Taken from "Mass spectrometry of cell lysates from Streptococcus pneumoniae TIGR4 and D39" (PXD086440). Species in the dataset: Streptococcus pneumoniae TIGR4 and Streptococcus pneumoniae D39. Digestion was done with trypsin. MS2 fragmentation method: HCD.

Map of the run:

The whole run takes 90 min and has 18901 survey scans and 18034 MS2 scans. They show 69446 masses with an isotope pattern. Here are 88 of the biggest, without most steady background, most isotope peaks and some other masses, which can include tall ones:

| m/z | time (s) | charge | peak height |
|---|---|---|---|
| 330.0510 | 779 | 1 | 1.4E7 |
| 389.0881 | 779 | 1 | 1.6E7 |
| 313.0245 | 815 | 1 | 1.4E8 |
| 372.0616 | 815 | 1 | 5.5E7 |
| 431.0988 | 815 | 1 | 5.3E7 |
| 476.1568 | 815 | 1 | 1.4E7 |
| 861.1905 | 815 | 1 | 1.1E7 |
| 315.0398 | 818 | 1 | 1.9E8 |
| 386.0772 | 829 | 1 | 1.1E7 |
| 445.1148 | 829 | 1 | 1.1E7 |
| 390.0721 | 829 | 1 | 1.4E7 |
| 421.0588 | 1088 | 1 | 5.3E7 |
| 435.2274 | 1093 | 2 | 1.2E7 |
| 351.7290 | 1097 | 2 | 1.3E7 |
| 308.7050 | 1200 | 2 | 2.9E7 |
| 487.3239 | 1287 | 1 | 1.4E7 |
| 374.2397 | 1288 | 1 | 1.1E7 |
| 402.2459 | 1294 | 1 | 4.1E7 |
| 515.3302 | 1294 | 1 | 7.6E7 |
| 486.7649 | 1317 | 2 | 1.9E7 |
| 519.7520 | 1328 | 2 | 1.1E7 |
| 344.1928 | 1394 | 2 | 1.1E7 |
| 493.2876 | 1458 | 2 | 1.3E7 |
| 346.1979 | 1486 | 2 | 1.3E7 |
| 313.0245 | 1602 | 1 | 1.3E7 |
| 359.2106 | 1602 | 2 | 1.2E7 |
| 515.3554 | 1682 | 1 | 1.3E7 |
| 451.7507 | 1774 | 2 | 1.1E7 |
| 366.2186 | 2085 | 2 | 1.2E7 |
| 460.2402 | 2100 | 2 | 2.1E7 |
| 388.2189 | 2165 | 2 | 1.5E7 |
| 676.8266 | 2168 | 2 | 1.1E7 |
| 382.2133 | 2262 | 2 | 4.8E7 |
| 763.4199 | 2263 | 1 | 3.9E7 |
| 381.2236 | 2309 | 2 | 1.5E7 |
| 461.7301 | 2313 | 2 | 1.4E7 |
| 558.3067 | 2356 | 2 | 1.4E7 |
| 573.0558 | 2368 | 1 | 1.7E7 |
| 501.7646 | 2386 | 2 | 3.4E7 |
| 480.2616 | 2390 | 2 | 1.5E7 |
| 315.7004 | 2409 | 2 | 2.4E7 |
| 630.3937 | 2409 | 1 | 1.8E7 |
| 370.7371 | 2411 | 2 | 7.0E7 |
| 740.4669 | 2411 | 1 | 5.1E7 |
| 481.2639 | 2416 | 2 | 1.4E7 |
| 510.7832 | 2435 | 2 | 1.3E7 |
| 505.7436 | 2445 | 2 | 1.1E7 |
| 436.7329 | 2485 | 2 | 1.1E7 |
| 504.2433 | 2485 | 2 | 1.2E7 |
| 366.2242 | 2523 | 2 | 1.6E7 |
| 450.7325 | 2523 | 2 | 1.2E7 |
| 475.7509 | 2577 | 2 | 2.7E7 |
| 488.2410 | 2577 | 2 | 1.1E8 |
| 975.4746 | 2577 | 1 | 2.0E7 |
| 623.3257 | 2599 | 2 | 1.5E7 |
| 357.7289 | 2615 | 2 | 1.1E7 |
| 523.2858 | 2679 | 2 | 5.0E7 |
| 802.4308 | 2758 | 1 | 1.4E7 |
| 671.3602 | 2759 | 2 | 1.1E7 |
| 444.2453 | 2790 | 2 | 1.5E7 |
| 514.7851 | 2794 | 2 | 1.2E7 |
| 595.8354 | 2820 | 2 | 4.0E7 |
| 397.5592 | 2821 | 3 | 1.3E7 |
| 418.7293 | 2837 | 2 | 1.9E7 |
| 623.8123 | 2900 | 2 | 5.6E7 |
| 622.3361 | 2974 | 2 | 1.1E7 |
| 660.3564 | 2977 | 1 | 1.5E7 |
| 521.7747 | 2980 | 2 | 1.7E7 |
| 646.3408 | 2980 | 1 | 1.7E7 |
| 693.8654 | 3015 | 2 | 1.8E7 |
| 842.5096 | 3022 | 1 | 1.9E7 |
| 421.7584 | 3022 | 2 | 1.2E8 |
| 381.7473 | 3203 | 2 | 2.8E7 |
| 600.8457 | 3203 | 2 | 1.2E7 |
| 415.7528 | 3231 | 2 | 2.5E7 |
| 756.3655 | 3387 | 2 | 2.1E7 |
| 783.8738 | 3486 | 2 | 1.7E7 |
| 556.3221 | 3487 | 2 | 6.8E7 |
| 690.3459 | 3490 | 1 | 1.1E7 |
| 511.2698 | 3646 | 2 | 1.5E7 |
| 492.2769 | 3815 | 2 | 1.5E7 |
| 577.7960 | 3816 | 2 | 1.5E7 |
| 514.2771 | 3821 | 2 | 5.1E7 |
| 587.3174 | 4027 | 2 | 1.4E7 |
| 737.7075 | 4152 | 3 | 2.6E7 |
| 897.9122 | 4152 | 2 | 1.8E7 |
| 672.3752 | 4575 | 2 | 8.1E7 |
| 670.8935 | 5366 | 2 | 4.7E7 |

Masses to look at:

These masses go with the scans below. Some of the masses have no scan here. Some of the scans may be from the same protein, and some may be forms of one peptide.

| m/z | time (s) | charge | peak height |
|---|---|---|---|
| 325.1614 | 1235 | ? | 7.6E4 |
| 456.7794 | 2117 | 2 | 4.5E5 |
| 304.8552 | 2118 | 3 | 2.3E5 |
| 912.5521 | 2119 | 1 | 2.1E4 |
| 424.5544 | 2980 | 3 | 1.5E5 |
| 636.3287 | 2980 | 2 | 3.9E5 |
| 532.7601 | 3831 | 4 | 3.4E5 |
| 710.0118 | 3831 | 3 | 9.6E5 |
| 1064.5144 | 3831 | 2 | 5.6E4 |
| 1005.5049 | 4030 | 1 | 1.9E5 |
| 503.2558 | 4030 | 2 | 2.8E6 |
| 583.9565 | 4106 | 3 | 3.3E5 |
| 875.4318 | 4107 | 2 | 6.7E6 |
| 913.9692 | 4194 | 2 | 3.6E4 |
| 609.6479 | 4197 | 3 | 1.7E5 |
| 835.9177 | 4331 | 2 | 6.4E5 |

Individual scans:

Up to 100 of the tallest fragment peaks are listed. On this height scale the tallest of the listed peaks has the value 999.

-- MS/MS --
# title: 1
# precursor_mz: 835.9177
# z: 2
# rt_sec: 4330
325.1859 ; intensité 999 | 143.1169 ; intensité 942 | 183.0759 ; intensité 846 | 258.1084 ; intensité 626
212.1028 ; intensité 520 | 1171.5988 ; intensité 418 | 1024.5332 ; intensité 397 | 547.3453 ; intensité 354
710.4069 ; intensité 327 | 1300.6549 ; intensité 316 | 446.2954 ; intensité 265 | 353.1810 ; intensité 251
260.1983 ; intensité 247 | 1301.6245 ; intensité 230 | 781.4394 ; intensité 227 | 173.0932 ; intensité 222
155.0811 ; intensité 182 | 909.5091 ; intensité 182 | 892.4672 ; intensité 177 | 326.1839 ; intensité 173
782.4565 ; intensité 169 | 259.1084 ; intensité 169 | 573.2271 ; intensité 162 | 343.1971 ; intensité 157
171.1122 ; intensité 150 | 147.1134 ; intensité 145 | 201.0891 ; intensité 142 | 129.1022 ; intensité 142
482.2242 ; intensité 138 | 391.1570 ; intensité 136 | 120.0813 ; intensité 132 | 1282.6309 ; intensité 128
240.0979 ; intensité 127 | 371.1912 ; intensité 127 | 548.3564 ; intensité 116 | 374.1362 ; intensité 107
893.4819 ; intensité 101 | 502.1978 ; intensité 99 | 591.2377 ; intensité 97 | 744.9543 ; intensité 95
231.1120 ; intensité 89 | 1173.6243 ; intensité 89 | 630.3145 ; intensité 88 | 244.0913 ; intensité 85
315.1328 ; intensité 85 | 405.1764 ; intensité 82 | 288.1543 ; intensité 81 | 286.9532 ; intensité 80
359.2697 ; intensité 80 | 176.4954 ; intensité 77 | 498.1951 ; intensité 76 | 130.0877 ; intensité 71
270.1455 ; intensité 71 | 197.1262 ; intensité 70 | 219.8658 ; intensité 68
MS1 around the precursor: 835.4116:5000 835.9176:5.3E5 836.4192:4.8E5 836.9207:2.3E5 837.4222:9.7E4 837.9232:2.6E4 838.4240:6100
Proposed peptide: EAGIEFDQAYTSVLK (0.99)
Fragment assignments: 143.1169 [int(GI-28)]; 183.0759 [b2-18]; 258.1084 [b3]; 1171.5988 [y10]; 1024.5332 [y9]; 547.3453 [y5]; 710.4069 [y6]; 1300.6549 [y11]; 446.2954 [y4]; 353.1810 [b4-18]; 260.1983 [y2]; 781.4394 [y7]; 173.0932 [a2]; 909.5091 [y8]; 892.4672 [y8-17]; 343.1971 [a4]; 171.1122 [int(GI)]; 147.1134 [y1]; 201.0891 [b2]; 129.1022 [y1-18]; 482.2242 [b5-18]; 120.0813 [immonium F]; 1282.6309 [y11-18]; 240.0979 [b3-18]; 371.1912 [b4]; 244.0913 [int(DQ)]; 315.1328 [int(DQA)]; 288.1543 [int(TSV)]; 359.2697 [y3]; 130.0877 [y1-17]; 270.1455 [int(TSV-18)]

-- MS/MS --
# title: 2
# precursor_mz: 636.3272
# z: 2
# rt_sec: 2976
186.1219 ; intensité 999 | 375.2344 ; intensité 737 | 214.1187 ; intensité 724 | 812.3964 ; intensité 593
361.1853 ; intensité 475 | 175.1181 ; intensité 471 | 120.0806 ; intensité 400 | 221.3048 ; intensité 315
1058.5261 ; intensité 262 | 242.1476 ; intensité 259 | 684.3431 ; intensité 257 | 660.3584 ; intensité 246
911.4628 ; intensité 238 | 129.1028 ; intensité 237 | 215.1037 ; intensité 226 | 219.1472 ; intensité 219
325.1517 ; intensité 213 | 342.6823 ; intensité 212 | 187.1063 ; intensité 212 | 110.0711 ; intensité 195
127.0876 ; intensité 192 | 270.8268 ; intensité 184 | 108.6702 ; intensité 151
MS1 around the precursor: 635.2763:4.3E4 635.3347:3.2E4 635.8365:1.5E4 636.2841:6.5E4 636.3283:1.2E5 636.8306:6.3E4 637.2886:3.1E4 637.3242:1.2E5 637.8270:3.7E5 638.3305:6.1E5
Proposed peptide: NVFVGAHGN(+0.98)SIR (0.98)
Fragment assignments: 186.1219 [a2]; 375.2344 [y3]; 214.1187 [b2]; 812.3964 [y8]; 361.1853 [b3]; 175.1181 [y1]; 120.0806 [immonium F]; 1058.5261 [y10]; 684.3431 [y6]; 911.4628 [y9]; 110.0711 [immonium H]

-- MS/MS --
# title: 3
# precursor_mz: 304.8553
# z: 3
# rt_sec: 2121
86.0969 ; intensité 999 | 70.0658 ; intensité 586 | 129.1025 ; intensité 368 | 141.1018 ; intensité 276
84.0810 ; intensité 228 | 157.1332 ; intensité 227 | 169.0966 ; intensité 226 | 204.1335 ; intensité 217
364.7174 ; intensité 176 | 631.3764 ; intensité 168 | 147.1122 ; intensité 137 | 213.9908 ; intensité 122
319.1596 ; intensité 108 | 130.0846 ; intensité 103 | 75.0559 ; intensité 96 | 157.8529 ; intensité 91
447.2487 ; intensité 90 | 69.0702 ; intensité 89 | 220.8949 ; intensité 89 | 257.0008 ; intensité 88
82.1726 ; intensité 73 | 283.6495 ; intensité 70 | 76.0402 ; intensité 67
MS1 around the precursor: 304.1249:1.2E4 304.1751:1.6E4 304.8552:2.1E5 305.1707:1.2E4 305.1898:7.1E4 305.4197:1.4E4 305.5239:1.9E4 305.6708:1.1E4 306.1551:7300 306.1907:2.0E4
Proposed peptide: IAPALKDGK (0.99)
Fragment assignments: 86.0969 [immonium L/I]; 70.0658 [immonium P]; 129.1025 [y1-18]; 141.1018 [int(AP-28)]; 84.0810 [immonium K-17]; 157.1332 [a2]; 169.0966 [int(AP)]; 204.1335 [y2]; 364.7174 [y7^2]; 631.3764 [y6]; 147.1122 [y1]; 319.1596 [y3]; 130.0846 [y1-17]

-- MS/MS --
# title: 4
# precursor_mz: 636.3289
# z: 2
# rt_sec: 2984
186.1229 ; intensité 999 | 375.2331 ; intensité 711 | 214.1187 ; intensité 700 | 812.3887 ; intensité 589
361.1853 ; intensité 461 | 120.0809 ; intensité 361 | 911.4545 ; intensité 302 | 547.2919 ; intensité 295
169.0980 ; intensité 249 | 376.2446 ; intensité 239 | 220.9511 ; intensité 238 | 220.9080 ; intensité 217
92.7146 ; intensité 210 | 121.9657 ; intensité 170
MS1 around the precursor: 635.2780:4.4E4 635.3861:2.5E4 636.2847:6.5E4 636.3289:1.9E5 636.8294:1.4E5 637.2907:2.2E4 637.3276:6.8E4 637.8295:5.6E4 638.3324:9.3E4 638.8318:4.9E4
The same precursor as scan 2 and at about the same time. The peaks in common include that scan's b2, b3, y3, y8 and y9.
Proposed peptide: NVFVGAHGN(+0.98)SIR (0.80)
Fragment assignments: 186.1229 [a2]; 375.2331 [y3]; 214.1187 [b2]; 812.3887 [y8]; 361.1853 [b3]; 120.0809 [immonium F]; 911.4545 [y9]; 547.2919 [y5]

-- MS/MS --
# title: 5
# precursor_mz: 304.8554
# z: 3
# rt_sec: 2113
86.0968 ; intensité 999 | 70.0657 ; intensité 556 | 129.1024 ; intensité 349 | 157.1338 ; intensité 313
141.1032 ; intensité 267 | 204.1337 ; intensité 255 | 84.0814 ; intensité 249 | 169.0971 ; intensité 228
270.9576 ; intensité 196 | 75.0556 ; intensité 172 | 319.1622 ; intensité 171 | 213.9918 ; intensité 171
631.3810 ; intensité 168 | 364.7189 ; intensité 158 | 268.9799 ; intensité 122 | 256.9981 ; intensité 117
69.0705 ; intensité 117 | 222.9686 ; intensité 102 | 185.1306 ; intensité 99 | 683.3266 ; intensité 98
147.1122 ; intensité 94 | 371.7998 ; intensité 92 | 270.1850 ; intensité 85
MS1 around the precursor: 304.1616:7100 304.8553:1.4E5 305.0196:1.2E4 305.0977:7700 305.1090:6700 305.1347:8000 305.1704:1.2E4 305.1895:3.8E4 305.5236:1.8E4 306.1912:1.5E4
The same precursor as scan 3 and at about the same time. The peaks in common include that scan's y1, y2, y3, y6 and y7^2.
Proposed peptide: IAPALKDGK (0.99)
Fragment assignments: 86.0968 [immonium L/I]; 70.0657 [immonium P]; 129.1024 [y1-18]; 157.1338 [a2]; 141.1032 [int(AP-28)]; 204.1337 [y2]; 84.0814 [immonium K-17]; 169.0971 [int(AP)]; 319.1622 [y3]; 631.3810 [y6]; 364.7189 [y7^2]; 185.1306 [b2]; 147.1122 [y1]

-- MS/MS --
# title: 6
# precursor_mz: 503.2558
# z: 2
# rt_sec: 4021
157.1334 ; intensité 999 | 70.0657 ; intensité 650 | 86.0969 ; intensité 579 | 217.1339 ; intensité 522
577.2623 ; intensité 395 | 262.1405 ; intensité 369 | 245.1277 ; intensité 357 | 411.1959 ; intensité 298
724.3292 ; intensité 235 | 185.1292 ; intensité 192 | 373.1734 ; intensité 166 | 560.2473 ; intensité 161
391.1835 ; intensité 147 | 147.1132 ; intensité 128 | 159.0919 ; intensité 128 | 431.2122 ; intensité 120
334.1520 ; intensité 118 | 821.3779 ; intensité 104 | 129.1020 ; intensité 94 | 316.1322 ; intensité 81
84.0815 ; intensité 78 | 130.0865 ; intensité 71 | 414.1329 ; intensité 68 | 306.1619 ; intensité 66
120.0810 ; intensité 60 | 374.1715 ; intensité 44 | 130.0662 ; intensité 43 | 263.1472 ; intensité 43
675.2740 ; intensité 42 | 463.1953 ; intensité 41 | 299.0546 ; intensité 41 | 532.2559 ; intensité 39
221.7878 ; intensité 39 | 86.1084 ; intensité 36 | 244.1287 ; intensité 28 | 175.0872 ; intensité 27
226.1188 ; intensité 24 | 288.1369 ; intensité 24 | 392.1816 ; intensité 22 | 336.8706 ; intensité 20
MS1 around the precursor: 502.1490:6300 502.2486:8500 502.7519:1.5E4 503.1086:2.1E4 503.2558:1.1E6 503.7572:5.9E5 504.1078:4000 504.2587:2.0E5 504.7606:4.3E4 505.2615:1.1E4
Proposed peptide: ALPFWEDK (0.99)
Fragment assignments: 157.1334 [a2]; 70.0657 [immonium P]; 86.0969 [immonium L/I]; 217.1339 [int(PF-28)]; 577.2623 [y4]; 262.1405 [y2]; 245.1277 [int(PF)]; 411.1959 [y6^2]; 724.3292 [y5]; 185.1292 [b2]; 373.1734 [y3-18]; 391.1835 [y3]; 147.1132 [y1]; 159.0919 [immonium W]; 431.2122 [int(PFW)]; 821.3779 [y6]; 129.1020 [y1-18]; 316.1322 [int(WE)]; 84.0815 [immonium K-17]; 130.0865 [y1-17]; 120.0810 [immonium F]; 675.2740 [int(PFWED)]; 463.1953 [int(FWE)]; 244.1287 [y2-18]; 288.1369 [int(WE-28)]

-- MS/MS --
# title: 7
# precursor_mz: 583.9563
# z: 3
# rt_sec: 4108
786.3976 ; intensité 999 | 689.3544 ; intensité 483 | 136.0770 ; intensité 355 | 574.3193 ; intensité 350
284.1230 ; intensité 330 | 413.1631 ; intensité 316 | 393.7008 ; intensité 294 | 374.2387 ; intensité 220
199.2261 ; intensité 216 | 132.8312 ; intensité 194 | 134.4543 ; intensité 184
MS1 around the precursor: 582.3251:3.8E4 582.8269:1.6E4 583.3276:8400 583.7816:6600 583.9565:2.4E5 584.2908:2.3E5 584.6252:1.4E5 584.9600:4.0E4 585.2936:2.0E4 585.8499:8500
Proposed peptide: YASLDDSVIPDAENLK (0.90)
Fragment assignments: 786.3976 [y7]; 136.0770 [immonium Y]; 574.3193 [y5]; 284.1230 [int(PDA)]; 413.1631 [int(PDAE)]; 393.7008 [y7^2]; 374.2387 [y3]

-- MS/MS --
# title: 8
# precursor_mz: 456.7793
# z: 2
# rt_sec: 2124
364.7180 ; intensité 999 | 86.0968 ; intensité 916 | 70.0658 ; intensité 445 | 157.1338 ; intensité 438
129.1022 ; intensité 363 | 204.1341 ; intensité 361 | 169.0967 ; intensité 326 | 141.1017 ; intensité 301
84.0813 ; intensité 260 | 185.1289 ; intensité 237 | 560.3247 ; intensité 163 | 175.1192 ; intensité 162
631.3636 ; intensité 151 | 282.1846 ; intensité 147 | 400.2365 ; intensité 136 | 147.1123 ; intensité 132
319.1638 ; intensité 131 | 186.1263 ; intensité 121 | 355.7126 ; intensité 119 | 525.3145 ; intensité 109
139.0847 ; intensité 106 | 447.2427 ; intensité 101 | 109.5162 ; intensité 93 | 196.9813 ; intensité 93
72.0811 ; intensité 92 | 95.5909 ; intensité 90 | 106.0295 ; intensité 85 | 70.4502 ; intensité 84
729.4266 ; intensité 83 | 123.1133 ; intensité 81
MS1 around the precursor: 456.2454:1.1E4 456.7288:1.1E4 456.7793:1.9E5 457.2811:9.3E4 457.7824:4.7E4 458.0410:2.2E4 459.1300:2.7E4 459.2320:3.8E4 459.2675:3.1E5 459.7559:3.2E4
The same neutral mass as scan 3, in a different charge state and at about the same time. Shared peaks include scan 3's y1, y2, y3 and y7^2.
Proposed peptide: IAPALKDGK (0.99)
Fragment assignments: 364.7180 [y7^2]; 86.0968 [immonium L/I]; 70.0658 [immonium P]; 157.1338 [a2]; 129.1022 [y1-18]; 204.1341 [y2]; 169.0967 [int(AP)]; 141.1017 [int(AP-28)]; 84.0813 [immonium K-17]; 185.1289 [b2]; 282.1846 [b3]; 400.2365 [y8^2]; 147.1123 [y1]; 319.1638 [y3]; 355.7126 [y7-18^2]

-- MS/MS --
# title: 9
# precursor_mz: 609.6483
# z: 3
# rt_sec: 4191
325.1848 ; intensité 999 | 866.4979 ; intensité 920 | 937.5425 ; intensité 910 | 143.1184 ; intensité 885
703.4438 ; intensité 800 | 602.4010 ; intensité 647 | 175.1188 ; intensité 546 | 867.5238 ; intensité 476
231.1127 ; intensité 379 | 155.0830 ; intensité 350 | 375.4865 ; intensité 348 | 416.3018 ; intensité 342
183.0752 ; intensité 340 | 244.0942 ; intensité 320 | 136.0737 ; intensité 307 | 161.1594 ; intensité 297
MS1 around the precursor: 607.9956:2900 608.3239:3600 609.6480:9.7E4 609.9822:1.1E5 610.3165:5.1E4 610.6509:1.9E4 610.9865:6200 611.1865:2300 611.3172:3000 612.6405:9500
Against scan 1, the neutral mass is about 156.10 Da heavier. Shifted by that mass: scan 1's y2 to 416.3018 (y3 here), y4 to 602.4010 (y5 here), y5 to 703.4438 (y6 here), y6 to 866.4979 (y7 here), y7 to 937.5425 (y8 here).
Proposed peptide: EAGIEFDQAYTSVLKR (0.90)
Fragment assignments: 866.4979 [y7]; 937.5425 [y8]; 703.4438 [y6]; 602.4010 [y5]; 175.1188 [y1]; 416.3018 [y3]; 183.0752 [b2-18]; 244.0942 [int(DQ)]; 136.0737 [immonium Y]

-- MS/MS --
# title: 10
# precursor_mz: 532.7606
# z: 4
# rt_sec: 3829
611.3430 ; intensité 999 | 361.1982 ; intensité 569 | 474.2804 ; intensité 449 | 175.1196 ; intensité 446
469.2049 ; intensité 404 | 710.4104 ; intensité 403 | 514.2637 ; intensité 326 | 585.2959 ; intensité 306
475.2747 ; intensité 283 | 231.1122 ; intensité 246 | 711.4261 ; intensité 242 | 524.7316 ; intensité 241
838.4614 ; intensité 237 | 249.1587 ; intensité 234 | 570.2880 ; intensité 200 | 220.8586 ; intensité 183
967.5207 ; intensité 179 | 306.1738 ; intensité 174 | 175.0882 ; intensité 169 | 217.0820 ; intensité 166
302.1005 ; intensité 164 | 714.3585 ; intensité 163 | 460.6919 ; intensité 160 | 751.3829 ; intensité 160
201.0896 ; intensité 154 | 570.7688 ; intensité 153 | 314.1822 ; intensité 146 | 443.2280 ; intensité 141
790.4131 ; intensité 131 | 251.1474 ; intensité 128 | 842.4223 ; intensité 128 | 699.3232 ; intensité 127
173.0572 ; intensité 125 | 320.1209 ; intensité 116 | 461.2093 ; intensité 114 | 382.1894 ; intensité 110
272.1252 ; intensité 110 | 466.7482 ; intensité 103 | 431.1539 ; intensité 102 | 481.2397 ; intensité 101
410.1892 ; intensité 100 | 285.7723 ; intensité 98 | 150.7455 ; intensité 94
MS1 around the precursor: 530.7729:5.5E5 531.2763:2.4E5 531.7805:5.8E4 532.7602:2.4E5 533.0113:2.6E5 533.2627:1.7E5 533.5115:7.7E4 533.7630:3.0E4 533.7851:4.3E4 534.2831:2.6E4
Proposed peptide: NKAEAAEQFGDEQVHIWR (0.99)
Fragment assignments: 611.3430 [y4]; 361.1982 [y2]; 474.2804 [y3]; 175.1196 [y1]; 710.4104 [y5]; 514.2637 [b5]; 585.2959 [b6]; 838.4614 [y6]; 570.2880 [y9^2]; 967.5207 [y7]; 306.1738 [y4^2]; 302.1005 [int(GDE)]; 314.1822 [b3]; 443.2280 [b4]; 699.3232 [y11-17^2]; 173.0572 [int(GD)]; 272.1252 [int(AEA)]

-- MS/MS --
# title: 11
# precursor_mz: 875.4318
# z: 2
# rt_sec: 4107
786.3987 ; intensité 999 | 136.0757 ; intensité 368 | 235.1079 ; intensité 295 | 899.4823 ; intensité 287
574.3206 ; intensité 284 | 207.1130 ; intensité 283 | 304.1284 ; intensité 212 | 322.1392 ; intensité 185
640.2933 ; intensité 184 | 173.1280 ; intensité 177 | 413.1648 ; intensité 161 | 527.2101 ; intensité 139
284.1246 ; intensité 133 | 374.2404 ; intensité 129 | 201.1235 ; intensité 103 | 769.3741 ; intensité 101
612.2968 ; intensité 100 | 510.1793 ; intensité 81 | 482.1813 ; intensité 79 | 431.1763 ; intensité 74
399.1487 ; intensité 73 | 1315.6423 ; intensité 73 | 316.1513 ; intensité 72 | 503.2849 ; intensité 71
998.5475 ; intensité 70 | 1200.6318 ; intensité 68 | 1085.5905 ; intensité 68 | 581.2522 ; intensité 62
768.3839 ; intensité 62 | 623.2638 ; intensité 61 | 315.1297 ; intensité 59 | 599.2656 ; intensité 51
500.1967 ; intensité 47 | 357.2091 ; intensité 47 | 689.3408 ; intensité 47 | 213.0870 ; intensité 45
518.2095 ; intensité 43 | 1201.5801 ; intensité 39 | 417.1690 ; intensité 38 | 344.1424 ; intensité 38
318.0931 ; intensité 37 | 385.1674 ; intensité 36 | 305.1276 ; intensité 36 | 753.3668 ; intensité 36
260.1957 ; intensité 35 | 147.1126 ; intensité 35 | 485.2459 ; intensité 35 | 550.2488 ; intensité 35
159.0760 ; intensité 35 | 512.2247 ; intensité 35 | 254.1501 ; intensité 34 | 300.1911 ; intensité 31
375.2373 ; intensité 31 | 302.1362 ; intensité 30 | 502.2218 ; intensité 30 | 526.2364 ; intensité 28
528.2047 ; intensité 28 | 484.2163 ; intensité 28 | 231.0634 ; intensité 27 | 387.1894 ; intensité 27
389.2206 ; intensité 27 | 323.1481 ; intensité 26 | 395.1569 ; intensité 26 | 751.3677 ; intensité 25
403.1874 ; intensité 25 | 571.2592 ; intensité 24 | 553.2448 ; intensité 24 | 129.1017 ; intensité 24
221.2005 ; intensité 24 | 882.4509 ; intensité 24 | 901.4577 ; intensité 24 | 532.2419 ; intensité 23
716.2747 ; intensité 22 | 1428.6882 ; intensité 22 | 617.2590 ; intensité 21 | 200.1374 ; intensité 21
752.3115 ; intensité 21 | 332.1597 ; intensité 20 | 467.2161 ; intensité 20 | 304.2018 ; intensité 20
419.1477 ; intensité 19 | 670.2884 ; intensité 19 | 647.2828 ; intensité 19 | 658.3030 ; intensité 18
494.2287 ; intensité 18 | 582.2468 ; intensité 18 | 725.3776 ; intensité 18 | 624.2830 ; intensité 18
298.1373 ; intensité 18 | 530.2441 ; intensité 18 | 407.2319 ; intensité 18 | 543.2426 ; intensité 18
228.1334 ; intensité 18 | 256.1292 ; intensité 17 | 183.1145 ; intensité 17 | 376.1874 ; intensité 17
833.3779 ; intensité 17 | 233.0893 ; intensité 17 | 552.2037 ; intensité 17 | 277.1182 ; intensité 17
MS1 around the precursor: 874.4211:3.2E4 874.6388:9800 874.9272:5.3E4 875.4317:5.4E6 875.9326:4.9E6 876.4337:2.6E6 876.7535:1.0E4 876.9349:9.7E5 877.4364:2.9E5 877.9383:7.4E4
The same neutral mass as scan 7, at another charge and at about the same time. Recurring here: that scan's y3, y5 and y7.
Proposed peptide: YASLDDSVIPDAENLK (0.99)
Fragment assignments: 786.3987 [y7]; 136.0757 [immonium Y]; 235.1079 [b2]; 899.4823 [y8]; 574.3206 [y5]; 207.1130 [a2]; 304.1284 [b3-18]; 322.1392 [b3]; 640.2933 [int(PDAENL)]; 173.1280 [int(SL-28)]; 413.1648 [int(PDAE)]; 527.2101 [int(PDAEN)]; 284.1246 [int(PDA)]; 374.2404 [y3]; 201.1235 [int(SL)]; 769.3741 [y7-17]; 431.1763 [int(SLDD)]; 1315.6423 [y12]; 316.1513 [int(SLD)]; 503.2849 [y4]; 998.5475 [y9]; 1200.6318 [y11]; 1085.5905 [y10]; 768.3839 [y7-18]; 315.1297 [int(AEN)]; 357.2091 [y3-17]; 689.3408 [y6]; 213.0870 [int(PD)]; 344.1424 [int(LDD)]; 318.0931 [int(DDS)]; 260.1957 [y2]; 147.1126 [y1]; 550.2488 [b5]; 159.0760 [int(AS)]; 300.1911 [int(SVI)]; 302.1362 [int(DSV)]; 231.0634 [int(DD)]; 387.1894 [int(ASLD)]; 129.1017 [y1-18]; 882.4509 [y8-17]; 532.2419 [b5-18]; 200.1374 [int(NL-28)]; 752.3115 [b7]; 298.1373 [int(SLD-18)]; 228.1334 [int(NL)]; 183.1145 [int(SL-18)]; 833.3779 [b8-18]

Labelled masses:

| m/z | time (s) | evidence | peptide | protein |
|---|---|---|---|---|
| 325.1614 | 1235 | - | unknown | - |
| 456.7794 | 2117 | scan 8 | IAPALKDGK | gpmA |
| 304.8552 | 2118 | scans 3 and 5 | IAPALKDGK | gpmA |
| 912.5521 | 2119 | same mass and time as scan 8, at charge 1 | IAPALKDGK | gpmA |
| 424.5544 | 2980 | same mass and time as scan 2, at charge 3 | NVFVGAHGN(+0.98)SIR | gpmA |
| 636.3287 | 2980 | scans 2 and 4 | NVFVGAHGN(+0.98)SIR | gpmA |
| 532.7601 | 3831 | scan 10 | NKAEAAEQFGDEQVHIWR | gpmA |
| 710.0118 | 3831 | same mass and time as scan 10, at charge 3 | NKAEAAEQFGDEQVHIWR | gpmA |
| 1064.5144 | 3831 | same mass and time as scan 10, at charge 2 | NKAEAAEQFGDEQVHIWR | gpmA |
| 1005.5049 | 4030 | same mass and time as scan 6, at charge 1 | ALPFWEDK | gpmA |
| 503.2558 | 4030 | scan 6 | ALPFWEDK | gpmA |
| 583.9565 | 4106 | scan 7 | YASLDDSVIPDAENLK | gpmA |
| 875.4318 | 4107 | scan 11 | YASLDDSVIPDAENLK | gpmA |
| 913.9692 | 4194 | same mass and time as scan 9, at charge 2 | EAGIEFDQAYTSVLKR | gpmA |
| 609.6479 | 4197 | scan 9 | EAGIEFDQAYTSVLKR | gpmA |
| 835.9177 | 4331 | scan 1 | EAGIEFDQAYTSVLK | gpmA |

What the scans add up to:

- Scans 1, 2, 3, 5, 6, 7, 8, 9, 10 and 11: 7 peptides of 2,3-bisphosphoglycerate-dependent phosphoglycerate mutase (gpmA, Q04JB4). These scans cover residues 45-60, 97-114, 138-153 and 159-187 of its 230 residues. Scan 4 may belong here too.